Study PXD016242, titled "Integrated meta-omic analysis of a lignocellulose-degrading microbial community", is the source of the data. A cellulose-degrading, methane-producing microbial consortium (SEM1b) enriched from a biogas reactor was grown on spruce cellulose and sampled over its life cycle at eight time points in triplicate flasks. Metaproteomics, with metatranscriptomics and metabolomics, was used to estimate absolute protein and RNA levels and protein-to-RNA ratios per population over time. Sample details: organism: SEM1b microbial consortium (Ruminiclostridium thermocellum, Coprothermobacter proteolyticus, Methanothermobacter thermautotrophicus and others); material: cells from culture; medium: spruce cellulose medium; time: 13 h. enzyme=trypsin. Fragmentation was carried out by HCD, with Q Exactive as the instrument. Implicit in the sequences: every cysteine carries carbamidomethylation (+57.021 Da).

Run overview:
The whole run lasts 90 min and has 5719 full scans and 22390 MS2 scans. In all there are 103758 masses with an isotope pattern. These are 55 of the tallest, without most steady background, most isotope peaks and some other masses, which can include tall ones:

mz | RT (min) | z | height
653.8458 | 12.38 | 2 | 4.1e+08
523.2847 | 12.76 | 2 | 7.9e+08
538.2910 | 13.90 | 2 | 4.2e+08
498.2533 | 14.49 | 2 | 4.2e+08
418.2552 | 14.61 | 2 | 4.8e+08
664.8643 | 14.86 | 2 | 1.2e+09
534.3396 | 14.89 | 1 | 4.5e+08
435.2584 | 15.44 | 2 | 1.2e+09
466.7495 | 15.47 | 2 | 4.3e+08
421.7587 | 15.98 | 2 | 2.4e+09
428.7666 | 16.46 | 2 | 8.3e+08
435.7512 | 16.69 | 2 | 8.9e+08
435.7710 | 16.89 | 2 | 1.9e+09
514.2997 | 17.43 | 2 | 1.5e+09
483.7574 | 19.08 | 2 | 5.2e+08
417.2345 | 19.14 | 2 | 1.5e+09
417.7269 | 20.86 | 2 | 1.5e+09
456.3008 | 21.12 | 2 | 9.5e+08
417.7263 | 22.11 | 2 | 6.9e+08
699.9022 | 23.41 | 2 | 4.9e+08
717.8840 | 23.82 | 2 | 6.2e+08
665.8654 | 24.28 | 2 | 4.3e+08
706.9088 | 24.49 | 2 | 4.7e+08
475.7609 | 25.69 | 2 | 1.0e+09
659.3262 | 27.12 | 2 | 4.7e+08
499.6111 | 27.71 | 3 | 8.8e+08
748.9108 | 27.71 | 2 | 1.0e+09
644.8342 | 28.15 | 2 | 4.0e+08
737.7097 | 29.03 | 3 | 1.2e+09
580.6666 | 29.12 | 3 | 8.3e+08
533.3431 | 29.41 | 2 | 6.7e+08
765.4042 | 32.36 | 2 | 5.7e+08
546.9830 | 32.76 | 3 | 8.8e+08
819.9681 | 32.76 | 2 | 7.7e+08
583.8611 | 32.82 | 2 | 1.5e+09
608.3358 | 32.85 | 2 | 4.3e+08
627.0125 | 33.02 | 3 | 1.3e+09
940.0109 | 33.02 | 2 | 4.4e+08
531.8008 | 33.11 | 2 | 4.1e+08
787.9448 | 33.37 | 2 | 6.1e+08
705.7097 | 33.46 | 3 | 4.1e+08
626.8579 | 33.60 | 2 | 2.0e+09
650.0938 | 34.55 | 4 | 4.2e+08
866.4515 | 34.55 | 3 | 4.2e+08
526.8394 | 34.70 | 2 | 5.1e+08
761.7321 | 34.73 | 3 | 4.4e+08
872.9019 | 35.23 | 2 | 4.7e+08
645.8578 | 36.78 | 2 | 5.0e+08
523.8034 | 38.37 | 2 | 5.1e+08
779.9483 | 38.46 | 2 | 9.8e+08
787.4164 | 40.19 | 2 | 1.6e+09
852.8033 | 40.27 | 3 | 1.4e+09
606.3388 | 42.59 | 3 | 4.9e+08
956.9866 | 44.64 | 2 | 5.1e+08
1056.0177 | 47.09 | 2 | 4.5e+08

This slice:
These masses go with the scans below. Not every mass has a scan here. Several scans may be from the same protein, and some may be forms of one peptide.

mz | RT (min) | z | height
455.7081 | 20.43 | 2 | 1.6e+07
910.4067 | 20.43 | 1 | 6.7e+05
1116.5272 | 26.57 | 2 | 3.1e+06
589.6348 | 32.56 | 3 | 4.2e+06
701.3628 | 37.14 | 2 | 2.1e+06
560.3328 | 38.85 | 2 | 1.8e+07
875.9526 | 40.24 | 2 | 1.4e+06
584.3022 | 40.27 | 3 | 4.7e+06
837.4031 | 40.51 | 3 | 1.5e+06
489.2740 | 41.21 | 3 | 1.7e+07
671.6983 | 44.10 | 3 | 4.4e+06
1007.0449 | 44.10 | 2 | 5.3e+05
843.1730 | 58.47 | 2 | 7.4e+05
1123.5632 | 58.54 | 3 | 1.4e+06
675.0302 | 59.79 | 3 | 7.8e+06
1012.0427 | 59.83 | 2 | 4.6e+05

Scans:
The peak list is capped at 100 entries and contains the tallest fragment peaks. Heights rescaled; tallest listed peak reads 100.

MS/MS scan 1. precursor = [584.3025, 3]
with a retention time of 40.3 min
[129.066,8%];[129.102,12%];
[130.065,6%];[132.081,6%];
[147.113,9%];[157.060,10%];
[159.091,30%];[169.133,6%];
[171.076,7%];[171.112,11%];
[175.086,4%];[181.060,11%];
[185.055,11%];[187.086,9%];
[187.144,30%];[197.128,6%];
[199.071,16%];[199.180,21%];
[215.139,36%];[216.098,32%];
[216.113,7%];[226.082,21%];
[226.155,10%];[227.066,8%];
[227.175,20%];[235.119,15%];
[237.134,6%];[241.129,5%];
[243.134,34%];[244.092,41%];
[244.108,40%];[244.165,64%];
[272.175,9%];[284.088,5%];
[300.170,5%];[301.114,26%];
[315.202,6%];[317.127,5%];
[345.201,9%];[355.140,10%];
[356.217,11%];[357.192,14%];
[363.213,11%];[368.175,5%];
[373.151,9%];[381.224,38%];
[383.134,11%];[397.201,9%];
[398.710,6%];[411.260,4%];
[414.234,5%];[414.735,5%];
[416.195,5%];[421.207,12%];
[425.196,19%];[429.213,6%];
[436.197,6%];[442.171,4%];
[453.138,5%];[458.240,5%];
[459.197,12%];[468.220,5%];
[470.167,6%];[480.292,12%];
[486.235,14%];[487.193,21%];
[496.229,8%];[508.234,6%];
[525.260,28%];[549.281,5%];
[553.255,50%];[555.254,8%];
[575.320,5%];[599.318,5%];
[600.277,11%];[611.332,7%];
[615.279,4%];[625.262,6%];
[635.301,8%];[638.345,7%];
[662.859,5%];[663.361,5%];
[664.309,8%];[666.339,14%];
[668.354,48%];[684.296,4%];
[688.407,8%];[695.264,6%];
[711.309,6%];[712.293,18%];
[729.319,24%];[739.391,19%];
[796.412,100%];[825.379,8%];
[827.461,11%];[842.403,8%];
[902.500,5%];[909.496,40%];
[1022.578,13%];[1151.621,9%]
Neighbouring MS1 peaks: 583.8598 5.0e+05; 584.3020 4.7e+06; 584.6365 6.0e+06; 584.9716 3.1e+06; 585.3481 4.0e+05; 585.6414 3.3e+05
Sequences that fit:
  NEGWIEILGAGMVHPK (99%)
Protein: Phenylalanine--tRNA ligase alpha subunit (pheS, A3DBX6, Acetivibrio thermocellus)
Fragment annotation:
y8 796.412
y2 244.165
y6 668.354
b2 244.092
y9 909.496
internal-GW 244.108
y3 381.224
internal-IE-CO 215.139
internal-IE 243.134
a2 216.098
W immonium 159.091
b3 301.114
b6 729.319
internal-IL-CO 199.180
b2-H2O 226.082
b4 487.193
internal-IL 227.175
internal-GMVH 425.196
y7 739.391
b6-NH3 712.293
internal-HP 235.119
internal-EGWI 486.235
internal-GWI 357.192
y10 1022.578
a4 459.197
y1-H2O 129.102
y4 480.292
y3-H2O 363.213
internal-LG 171.112
internal-IEI 356.217
b5 600.277
y2-H2O 226.155
internal-EGW-H2O 355.140
y1 147.113
y11 1151.621
internal-WI-CO 272.175
internal-EGW 373.151
b7 842.403
internal-GA 129.066
b2-NH3 227.066
b7-NH3 825.379
y5 611.332
internal-GW-CO 216.113
y8++ 398.710
internal-VH 237.134
internal-WIE 429.213
b6-H2O 711.309
b4-NH3 470.167
internal-MVH 368.175
internal-WI 300.170
internal-GAGM 317.127
b3-NH3 284.088

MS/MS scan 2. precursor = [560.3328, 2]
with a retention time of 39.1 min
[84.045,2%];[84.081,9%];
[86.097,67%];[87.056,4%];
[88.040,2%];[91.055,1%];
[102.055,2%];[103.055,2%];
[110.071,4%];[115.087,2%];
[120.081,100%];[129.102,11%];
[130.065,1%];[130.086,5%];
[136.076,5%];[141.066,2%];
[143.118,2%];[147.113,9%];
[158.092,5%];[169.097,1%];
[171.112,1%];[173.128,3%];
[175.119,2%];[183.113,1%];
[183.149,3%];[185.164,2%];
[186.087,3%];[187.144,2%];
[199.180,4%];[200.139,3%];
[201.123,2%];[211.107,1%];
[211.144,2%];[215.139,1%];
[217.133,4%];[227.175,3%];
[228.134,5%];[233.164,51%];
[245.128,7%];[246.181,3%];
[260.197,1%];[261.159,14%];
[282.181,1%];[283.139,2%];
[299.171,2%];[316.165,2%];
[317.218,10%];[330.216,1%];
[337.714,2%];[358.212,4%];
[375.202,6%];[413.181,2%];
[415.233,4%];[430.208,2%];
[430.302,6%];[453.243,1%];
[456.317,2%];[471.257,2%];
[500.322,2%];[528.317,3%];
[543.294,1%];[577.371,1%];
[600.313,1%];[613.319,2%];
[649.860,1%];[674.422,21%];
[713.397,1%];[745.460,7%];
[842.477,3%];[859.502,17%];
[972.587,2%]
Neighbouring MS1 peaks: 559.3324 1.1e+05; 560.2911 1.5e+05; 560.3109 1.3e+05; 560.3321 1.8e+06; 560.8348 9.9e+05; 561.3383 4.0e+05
Sequences that fit:
  FLNAPFIGLK (99%)
Protein: Binding-protein-dependent transport systems inner membrane component (Cthe_1019, A3DE72, Acetivibrio thermocellus)
Fragment annotation:
F immonium 120.081
L/I immonium 86.097
a2 233.164
y6 674.422
y8 859.502
b2 261.159
y1-H2O 129.102
y3 317.218
y1 147.113
K-NH3 immonium 84.081
y7 745.460
internal-PF 245.128
y4 430.302
b3 375.202
y1-NH3 130.086
internal-LN 228.134
internal-NA-CO 158.092
N immonium 87.056
internal-PFIG 415.233
internal-PF-CO 217.133
internal-PFI 358.212
internal-NA 186.087
internal-LN-CO 200.139
internal-PFIGL 528.317
y8-NH3 842.477
y9 972.587
internal-IG-CO 143.118
internal-NAP 283.139
internal-NAPF 430.208
internal-LNA 299.171
internal-APF 316.165
y6++ 337.714
y5 577.371
y2 260.197
internal-IG 171.112
internal-AP 169.097
b5 543.294

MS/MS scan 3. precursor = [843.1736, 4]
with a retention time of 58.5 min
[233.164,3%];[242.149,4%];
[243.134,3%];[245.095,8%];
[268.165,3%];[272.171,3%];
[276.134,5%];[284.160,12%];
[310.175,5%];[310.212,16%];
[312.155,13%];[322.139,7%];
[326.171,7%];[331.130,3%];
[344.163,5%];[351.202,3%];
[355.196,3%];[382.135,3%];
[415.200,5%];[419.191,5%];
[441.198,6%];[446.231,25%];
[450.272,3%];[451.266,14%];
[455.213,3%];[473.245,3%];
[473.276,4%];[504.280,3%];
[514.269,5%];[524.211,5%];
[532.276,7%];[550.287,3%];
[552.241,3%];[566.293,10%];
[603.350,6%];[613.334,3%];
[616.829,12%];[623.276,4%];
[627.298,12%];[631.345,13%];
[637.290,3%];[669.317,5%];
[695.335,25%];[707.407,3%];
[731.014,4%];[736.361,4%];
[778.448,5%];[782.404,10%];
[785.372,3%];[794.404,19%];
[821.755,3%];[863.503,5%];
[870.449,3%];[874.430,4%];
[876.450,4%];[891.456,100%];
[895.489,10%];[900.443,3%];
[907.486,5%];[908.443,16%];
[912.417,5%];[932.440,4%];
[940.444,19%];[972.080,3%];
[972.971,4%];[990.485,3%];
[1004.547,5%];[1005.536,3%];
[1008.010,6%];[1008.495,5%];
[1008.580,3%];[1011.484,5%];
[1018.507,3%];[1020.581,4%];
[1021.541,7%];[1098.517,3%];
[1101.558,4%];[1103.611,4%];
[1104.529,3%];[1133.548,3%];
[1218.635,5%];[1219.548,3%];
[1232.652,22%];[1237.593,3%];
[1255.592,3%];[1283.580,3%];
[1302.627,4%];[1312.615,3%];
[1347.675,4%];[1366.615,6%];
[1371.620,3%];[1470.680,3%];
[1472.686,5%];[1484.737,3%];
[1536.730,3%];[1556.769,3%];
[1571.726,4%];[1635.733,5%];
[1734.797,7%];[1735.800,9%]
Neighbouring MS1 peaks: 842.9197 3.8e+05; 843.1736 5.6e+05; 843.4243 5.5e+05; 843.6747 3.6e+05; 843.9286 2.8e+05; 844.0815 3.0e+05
Sequences that fit:
  TGYPIVYTSADSVFQIAAHEDVIPVEDLYR as its M+1 isotope (98%)
Protein: Phosphopentomutase (deoB, B5Y8P0, Coprothermobacter proteolyticus)
Fragment annotation:
y7 891.456
y7++ 446.231
y5 695.335
b7 794.404
internal-PIV 310.212
y3 451.266
b6 631.345
y4 566.293
b3 322.139
internal-PVE 326.171
b5 532.276
a6 603.350
internal-PVED 441.198
y17++ 1008.010
y8 1004.547
b5-H2O 514.269
internal-FQ 276.134
b4 419.191
y10 1218.635
y11 1347.675
internal-QI 242.149
y7-NH3 874.430
y9 1103.611
internal-YPIV 473.276
b21++ 1133.548
b6-H2O 613.334
y12 1484.737
a5 504.280
b12 1255.592
internal-HED 382.135
y15++ 870.449

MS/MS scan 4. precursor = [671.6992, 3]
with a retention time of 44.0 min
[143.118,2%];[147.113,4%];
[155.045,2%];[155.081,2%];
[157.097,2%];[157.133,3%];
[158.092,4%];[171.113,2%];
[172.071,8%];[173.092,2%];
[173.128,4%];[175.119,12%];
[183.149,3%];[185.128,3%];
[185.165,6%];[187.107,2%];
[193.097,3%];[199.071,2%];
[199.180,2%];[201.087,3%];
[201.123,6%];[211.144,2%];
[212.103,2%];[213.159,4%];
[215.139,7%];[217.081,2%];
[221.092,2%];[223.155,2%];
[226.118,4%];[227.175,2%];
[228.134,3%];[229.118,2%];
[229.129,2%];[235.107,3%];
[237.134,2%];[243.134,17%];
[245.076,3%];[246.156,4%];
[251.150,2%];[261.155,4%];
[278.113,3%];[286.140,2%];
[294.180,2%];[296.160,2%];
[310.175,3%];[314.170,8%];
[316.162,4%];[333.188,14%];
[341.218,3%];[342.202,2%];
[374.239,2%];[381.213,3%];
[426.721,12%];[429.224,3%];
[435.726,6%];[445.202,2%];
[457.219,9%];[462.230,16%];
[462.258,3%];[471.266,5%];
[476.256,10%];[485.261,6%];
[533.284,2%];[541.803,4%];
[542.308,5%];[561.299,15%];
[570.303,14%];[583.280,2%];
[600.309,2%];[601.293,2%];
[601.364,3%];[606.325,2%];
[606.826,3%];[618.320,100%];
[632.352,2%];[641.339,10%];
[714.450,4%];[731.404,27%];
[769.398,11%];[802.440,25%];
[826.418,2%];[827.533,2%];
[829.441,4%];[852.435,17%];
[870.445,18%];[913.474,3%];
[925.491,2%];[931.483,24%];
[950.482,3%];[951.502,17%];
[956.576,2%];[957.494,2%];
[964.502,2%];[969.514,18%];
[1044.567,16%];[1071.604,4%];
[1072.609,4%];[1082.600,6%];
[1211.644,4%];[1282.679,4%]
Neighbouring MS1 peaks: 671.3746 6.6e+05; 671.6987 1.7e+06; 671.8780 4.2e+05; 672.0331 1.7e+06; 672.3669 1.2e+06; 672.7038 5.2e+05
Sequences that fit:
  GYVHIAQTVIEALGVESAR (99%)
Protein: Phosphopentomutase (deoB, B5Y8P0, Coprothermobacter proteolyticus)
Fragment annotation:
y6 618.320
y7 731.404
y8 802.440
y9 931.483
b8 870.445
b9 969.514
b9-H2O 951.502
b8-H2O 852.435
internal-IE 243.134
y4 462.230
y10 1044.567
y5 561.299
y3 333.188
b5 570.303
b8-H2O++ 426.721
y1 175.119
b7 769.398
b9-H2O++ 476.256
b6 641.339
b4 457.219
internal-IEA 314.170
internal-IE-CO 215.139
b10 1082.600
b8++ 435.726
b9++ 485.261
internal-VI-CO 185.165
internal-TV 201.123
a5 542.308
internal-TV-CO 173.128
y1-NH3 158.092
b12 1282.679
y2 246.156
b11 1211.644
internal-VI 213.159
y3-NH3 316.162
b10++ 541.803
internal-EA 201.087
a2 193.097
internal-ALGV 341.218
internal-IA-CO 157.133
y9-H2O 913.474
b11++ 13C 606.826
internal-IA 185.128
a4 429.224
internal-EA-CO 173.092
y2-NH3 229.129
b11++ 606.325
internal-LG 171.113
internal-VE 229.118
internal-GVE 286.140
y6-NH3 601.293
internal-VH 237.134
y4-NH3 445.202
internal-LG-CO 143.118
internal-HI-CO 223.155
b2 221.092
internal-HI 251.150
internal-ES-H2O 199.071
internal-VIE 342.202
y6-H2O 600.309
internal-ES 217.081
internal-GV 157.097
b10-NH3++ 533.284
internal-IEA-H2O 296.160

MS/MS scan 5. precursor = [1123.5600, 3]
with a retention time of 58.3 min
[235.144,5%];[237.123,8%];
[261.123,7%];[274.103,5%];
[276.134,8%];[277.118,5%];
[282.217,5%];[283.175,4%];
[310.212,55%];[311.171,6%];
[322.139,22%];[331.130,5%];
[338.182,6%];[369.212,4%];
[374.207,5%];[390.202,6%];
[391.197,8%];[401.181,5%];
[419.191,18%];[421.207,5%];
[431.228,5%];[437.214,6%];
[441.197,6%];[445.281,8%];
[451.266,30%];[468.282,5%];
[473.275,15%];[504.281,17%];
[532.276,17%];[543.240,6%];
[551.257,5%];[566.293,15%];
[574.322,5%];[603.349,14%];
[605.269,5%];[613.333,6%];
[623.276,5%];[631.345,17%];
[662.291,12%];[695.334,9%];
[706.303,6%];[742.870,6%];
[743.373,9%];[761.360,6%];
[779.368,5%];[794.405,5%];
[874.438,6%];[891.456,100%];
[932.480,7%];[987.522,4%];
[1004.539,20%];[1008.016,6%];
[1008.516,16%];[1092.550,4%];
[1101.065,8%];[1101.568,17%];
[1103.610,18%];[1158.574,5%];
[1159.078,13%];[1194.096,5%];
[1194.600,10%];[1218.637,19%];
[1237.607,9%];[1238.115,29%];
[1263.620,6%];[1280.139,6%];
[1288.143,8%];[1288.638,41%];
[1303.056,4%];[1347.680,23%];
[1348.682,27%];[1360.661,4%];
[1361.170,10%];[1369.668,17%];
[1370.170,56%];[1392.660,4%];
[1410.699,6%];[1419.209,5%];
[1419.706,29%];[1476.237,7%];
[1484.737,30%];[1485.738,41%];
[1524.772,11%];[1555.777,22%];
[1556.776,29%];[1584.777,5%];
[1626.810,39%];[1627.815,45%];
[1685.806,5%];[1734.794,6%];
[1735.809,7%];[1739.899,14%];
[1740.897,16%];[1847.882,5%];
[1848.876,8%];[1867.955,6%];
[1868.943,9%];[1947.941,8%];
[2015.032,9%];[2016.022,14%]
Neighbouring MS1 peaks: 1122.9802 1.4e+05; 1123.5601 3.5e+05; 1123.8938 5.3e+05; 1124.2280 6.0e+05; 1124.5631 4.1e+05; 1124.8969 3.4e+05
Sequences that fit:
  TGYPIVYTSADSVFQIAAHEDVIPVEDLYR (99%)
Protein: Phosphopentomutase (deoB, B5Y8P0, Coprothermobacter proteolyticus)
Fragment annotation:
y7 891.456
internal-PIV 310.212
y14 13C 1627.815
y12 13C 1485.738
y14 1626.810
y3 451.266
y12 1484.737
y13 13C 1556.776
y11 13C 1348.682
y11 1347.680
y13 1555.777
b3 322.139
y8 1004.539
y10 1218.637
b4 419.191
y9 1103.610
b6 631.345
y24++ 1369.668
y19++ 13C 1101.568
b5 532.276
a5 504.281
y15 13C 1740.897
internal-YPIV 473.275
y4 566.293
y17 13C 2016.022
y15 1739.899
a6 603.349
y20++ 13C 1159.078
y24-H2O++ 13C 1361.170
y21++ 13C 1194.600
y22++ 1237.607
y17 2015.032
y16 13C 1868.943
y5 695.334
y12++ 13C 743.373
b24++ 1288.143
internal-FQ 276.134
a4 391.197
y19++ 1101.065
internal-YP 261.123
y17++ 1008.016
y25-NH3++ 1410.699
y7-NH3 874.438
y12++ 742.870
y16 1867.955
y2 338.182
internal-PVED 441.197
b6-H2O 613.333
y20++ 1158.574
y21++ 1194.096
b4-H2O 401.181
b7 794.405
internal-PIVYT 574.322
internal-YPI 374.207
internal-GYPI 431.228
internal-SAD 274.103
y25++ 1419.209
y8-NH3 987.522
y19-NH3++ 1092.550
y24-H2O++ 1360.661

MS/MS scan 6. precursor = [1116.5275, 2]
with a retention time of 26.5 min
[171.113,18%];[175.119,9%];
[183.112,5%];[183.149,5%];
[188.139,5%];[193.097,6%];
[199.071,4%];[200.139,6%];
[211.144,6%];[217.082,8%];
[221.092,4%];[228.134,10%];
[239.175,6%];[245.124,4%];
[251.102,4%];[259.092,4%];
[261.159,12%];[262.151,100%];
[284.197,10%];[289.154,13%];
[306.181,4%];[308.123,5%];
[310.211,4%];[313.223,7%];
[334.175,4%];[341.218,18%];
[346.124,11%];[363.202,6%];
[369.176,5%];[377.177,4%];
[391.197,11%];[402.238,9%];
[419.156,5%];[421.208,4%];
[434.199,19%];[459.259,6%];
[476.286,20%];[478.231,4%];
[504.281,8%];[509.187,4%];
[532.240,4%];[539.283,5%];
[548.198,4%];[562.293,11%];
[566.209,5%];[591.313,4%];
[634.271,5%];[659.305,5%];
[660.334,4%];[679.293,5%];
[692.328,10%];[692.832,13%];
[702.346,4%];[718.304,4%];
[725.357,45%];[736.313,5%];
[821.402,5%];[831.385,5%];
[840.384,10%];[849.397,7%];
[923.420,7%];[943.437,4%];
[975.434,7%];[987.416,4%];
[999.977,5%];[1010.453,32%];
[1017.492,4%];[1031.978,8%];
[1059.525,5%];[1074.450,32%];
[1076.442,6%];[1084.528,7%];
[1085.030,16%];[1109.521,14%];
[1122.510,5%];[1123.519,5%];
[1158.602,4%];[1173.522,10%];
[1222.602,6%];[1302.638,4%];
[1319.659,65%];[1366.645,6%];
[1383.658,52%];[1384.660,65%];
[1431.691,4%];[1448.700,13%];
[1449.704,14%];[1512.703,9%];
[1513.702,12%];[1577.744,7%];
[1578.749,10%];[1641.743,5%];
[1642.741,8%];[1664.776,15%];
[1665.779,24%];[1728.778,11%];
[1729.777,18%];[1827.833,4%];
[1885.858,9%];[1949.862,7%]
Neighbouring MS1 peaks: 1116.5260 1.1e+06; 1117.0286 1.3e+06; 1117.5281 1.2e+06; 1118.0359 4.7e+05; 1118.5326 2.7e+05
Sequences that fit: no confident match

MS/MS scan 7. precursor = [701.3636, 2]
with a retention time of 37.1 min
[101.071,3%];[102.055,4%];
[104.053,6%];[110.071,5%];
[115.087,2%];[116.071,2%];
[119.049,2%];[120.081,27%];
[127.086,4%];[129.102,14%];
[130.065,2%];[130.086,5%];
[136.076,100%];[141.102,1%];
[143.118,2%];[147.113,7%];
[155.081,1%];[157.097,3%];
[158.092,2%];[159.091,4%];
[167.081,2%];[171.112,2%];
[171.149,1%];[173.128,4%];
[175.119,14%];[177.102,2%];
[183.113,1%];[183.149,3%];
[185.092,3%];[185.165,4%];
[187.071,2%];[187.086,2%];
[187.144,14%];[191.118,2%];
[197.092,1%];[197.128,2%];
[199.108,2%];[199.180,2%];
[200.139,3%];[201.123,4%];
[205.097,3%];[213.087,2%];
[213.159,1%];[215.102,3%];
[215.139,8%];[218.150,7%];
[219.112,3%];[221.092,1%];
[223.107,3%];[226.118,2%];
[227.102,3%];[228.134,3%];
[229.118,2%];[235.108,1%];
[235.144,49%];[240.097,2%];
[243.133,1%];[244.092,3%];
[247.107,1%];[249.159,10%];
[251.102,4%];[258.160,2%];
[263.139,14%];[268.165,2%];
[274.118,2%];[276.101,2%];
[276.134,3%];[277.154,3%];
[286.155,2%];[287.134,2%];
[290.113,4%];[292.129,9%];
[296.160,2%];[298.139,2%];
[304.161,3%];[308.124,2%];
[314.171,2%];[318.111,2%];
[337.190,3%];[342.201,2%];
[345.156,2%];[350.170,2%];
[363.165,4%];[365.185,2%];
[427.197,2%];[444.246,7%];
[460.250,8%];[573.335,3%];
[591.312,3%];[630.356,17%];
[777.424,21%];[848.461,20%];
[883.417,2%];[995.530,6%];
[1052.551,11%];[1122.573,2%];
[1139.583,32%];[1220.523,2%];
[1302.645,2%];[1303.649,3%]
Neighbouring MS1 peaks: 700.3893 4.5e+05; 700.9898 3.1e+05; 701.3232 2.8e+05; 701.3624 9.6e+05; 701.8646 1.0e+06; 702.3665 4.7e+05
Sequences that fit:
  VYSGFAFGLGVER (99%)
Protein: Phenylalanine--tRNA ligase alpha subunit (pheS, A3DBX6, Acetivibrio thermocellus)
Fragment annotation:
Y immonium 136.076
a2 235.144
y11 1139.583
F immonium 120.081
y7 777.424
y8 848.461
y6 630.356
y1 175.119
b2 263.139
internal-GV-CO 129.102
y10 1052.551
internal-SGF 292.129
y4 460.250
y9 995.530
E immonium 102.055
internal-SGFA 363.165
internal-YS 251.102
internal-VE-CO 201.123
internal-YSG-H2O 290.113
y2 304.161
internal-GFA 276.134
y5 573.335
internal-FA 219.112
internal-YS-CO 223.107
internal-GF 205.097
internal-GV 157.097
internal-GLG 228.134
y12 13C 1303.649
internal-GL-CO 143.118
internal-YSG 308.124
internal-GL 171.112
y12 1302.645
internal-SGF-H2O 274.118
b3 350.170
internal-VE 229.118
internal-GF-CO 177.102
y2-NH3 287.134
y1-NH3 158.092
internal-FA-CO 191.118

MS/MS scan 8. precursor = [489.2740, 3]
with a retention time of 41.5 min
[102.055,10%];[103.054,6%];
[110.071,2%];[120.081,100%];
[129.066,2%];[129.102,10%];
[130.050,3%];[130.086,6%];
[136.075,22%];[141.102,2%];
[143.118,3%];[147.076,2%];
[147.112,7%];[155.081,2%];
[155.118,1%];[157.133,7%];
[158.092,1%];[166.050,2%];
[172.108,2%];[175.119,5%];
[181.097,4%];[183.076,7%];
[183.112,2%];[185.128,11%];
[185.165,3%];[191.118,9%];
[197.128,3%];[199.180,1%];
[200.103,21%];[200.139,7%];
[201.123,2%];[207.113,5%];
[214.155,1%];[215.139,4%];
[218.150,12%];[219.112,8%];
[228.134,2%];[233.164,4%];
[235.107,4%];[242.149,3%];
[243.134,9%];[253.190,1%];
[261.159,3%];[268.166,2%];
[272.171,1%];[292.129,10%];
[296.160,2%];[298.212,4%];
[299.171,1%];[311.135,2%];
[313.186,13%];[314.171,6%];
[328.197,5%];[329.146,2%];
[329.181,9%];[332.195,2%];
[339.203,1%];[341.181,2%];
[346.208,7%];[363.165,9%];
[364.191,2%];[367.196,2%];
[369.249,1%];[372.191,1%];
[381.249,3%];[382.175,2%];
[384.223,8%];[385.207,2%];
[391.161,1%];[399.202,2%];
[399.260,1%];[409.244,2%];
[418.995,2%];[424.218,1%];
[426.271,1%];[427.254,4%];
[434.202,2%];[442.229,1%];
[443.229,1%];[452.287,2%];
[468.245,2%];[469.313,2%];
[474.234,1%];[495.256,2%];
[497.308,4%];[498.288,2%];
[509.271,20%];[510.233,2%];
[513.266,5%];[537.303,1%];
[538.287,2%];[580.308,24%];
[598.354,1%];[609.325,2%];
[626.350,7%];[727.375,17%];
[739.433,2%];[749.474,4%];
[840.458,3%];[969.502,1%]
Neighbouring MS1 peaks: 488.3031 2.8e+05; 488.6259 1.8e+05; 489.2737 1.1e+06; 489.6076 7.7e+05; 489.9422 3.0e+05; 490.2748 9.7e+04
Sequences that fit: no confident match

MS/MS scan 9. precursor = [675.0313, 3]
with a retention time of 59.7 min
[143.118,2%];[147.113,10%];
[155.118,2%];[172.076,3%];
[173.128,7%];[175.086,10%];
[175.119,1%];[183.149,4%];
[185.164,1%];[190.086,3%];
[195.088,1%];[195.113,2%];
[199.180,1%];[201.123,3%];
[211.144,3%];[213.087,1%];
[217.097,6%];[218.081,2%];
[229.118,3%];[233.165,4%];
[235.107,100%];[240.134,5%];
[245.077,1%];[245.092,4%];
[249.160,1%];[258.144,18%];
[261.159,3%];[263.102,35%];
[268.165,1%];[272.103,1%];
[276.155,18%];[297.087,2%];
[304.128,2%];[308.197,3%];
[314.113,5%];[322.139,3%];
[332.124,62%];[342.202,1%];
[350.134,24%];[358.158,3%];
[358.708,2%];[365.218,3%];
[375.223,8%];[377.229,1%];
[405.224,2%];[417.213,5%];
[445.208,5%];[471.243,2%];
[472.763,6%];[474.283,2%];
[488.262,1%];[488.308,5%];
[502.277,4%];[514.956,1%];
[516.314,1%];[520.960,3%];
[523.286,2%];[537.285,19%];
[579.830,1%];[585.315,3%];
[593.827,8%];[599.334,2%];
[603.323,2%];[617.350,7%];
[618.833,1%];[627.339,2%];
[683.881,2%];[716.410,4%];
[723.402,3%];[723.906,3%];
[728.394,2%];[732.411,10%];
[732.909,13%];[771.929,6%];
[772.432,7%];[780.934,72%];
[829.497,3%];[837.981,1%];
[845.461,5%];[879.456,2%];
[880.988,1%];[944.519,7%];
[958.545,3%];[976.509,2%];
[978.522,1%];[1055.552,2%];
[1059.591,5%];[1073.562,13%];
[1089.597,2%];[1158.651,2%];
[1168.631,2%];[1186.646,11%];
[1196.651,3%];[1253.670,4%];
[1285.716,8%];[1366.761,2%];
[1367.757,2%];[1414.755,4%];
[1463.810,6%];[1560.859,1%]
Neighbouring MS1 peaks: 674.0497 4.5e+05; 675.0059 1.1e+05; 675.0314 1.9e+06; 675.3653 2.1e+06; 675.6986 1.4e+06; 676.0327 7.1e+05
Sequences that fit:
  DFSLPPLGHTILDELVEK (99%)
Protein: Phosphopentomutase (deoB, B5Y8P0, Coprothermobacter proteolyticus)
Fragment annotation:
a2 235.107
y14++ 780.934
b3-H2O 332.124
b2 263.102
b3 350.134
y2-H2O 258.144
y2 276.155
y13++ 13C 732.909
y13++ 732.411
y1 147.113
y3 375.223
internal-SL-CO 173.128
y5 617.350
y14-H2O++ 13C 772.432
y14-H2O++ 771.929
y13 1463.810
y7 845.461
y4 488.308
y9 1059.591
b4-H2O 445.208
b2-H2O 245.092
internal-PPLGH 502.277
y11 1253.670
internal-LP-CO 183.149
internal-LPP 308.197
internal-SL 201.123
internal-PPLG 365.218
a3 322.139
internal-LD 229.118
internal-LDE 358.158
y13-H2O++ 13C 723.906
y8 958.545
internal-LP 211.144
y10 1196.651
y13-H2O++ 723.402
internal-PPLGHT 603.323
y12 13C 1367.757
internal-PP 195.113
y5-H2O 599.334
y12 1366.761
y11++ 627.339
internal-PLGH 405.224
internal-ILDE 471.243
y12++ 683.881
internal-GH 195.088
y16++ 880.988
internal-ILD 342.202
y14 1560.859
internal-DE 245.077
internal-PLG 268.165

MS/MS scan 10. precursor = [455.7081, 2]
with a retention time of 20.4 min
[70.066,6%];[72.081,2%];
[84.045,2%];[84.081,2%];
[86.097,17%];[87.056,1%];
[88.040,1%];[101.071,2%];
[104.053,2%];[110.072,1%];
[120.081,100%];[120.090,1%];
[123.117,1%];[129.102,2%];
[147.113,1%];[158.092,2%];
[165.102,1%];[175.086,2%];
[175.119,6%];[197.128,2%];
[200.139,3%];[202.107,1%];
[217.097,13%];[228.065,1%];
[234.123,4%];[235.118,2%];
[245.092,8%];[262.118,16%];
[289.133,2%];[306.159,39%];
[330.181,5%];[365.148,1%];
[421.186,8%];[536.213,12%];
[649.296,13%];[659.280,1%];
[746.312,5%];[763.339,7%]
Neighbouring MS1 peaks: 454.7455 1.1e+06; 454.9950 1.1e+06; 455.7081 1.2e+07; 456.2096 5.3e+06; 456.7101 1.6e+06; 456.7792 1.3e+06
Sequences that fit:
  FNIDDMR (99%)
Protein: Phenylalanine--tRNA ligase alpha subunit (pheS, A3DBX6, Acetivibrio thermocellus)
Fragment annotation:
F immonium 120.081
y2 306.159
L/I immonium 86.097
b2 262.118
y5 649.296
y4 536.213
y3 421.186
b2-NH3 245.092
y6 763.339
y1 175.119
y6-NH3 746.312
a2 234.123
M immonium 104.053
y2-NH3 289.133
y1-NH3 158.092
N immonium 87.056
D immonium 88.040

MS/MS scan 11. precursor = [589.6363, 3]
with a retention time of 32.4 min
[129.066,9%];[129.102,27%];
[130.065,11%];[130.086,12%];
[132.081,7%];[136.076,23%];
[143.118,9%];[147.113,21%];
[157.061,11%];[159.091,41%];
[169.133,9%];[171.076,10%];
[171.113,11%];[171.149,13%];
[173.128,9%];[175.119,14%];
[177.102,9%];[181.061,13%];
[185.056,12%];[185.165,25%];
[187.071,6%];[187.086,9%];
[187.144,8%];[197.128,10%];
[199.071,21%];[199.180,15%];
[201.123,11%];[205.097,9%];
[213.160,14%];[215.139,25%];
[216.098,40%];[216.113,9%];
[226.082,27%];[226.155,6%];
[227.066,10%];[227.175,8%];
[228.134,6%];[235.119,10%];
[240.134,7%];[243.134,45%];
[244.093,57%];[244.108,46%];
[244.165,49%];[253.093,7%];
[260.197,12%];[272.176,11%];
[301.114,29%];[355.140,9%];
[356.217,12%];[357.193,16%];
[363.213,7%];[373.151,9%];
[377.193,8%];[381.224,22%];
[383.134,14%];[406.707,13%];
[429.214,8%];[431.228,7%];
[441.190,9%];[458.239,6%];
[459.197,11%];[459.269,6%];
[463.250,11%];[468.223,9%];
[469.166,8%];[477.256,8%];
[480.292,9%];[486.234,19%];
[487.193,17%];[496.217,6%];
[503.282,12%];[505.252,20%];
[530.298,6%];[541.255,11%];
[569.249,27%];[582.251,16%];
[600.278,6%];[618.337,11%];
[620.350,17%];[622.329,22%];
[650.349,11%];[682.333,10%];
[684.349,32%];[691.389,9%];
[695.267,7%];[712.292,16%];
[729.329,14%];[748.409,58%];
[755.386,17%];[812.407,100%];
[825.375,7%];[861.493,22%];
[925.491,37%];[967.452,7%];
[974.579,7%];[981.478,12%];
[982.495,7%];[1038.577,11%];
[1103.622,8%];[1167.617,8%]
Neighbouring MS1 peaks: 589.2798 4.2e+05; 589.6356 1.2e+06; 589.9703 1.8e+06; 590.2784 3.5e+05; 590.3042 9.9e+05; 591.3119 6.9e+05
Relative to scan 1, the neutral mass is about 16.00 Da heavier. Recurring here: scan 1's b2, b3, b4, b5, y1, y2, y3 and y4. Shifted by that mass, divided by the ion's charge: scan 1's y6 to 684.349, y7 to 755.386, y8 to 812.407, y8++ to 406.707, y9 to 925.491.
Sequences that fit:
  NEGWIEILGAGM[Oxidation]VHPK (99%)
Protein: Phenylalanine--tRNA ligase alpha subunit (pheS, A3DBX6, Acetivibrio thermocellus)
Fragment annotation:
y8 812.407
y8-CH4SO 748.409
b2 244.093
y2 244.165
W immonium 159.091
a2 216.098
y9 925.491
y6 684.349
b3 301.114
y1-H2O 129.102
b2-H2O 226.082
y3 381.224
y9-CH4SO 861.493
y1 147.113
internal-EGWI 486.234
b4 487.193
y6-CH4SO 620.350
y7 755.386
internal-GWI 357.193
b6-NH3 712.292
y8++ 406.707
internal-IEI 356.217
y1-NH3 130.086
y10 1038.577
a4 459.197
y9++ 463.250
b2-NH3 227.066
internal-EGW 373.151
y7-CH4SO 691.389
internal-GM[Oxidation]VH 441.190
y4 480.292
internal-EGW-H2O 355.140
y11 1167.617
internal-WIE 429.214
y11-CH4SO 1103.622
y10-CH4SO 974.579
b7-NH3 825.375
y3-H2O 363.213
y2-H2O 226.155
b5 600.278

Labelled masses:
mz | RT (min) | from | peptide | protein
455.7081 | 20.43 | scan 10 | FNIDDMR | pheS
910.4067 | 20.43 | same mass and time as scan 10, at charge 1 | FNIDDMR | pheS
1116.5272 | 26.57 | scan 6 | no label | -
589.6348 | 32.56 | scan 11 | NEGWIEILGAGM[Oxidation]VHPK | pheS
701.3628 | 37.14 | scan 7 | VYSGFAFGLGVER | pheS
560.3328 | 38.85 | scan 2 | FLNAPFIGLK | Binding-protein-dependent transport systems inner membrane component (A3DE72)
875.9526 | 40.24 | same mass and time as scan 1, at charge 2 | NEGWIEILGAGMVHPK | pheS
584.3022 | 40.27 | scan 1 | NEGWIEILGAGMVHPK | pheS
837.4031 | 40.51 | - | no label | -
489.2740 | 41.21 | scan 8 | no label | -
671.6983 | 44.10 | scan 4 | GYVHIAQTVIEALGVESAR | deoB
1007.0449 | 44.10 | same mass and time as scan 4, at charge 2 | GYVHIAQTVIEALGVESAR | deoB
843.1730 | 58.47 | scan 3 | TGYPIVYTSADSVFQIAAHEDVIPVEDLYR as its M+1 isotope | deoB
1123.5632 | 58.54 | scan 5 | TGYPIVYTSADSVFQIAAHEDVIPVEDLYR | deoB
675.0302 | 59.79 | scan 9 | DFSLPPLGHTILDELVEK | deoB
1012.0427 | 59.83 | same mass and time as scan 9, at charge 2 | DFSLPPLGHTILDELVEK | deoB

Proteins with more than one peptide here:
- Scans 1, 7, 10 and 11: 3 peptides of Phenylalanine--tRNA ligase alpha subunit (pheS, A3DBX6, Acetivibrio thermocellus). These scans cover residues 276-291, 302-314 and 320-326 of its 339 residues.
- Scans 3, 4, 5 and 9: 3 peptides of Phosphopentomutase (deoB, B5Y8P0, Coprothermobacter proteolyticus). These scans cover residues 145-174, 212-229 and 364-382 of its 393 residues.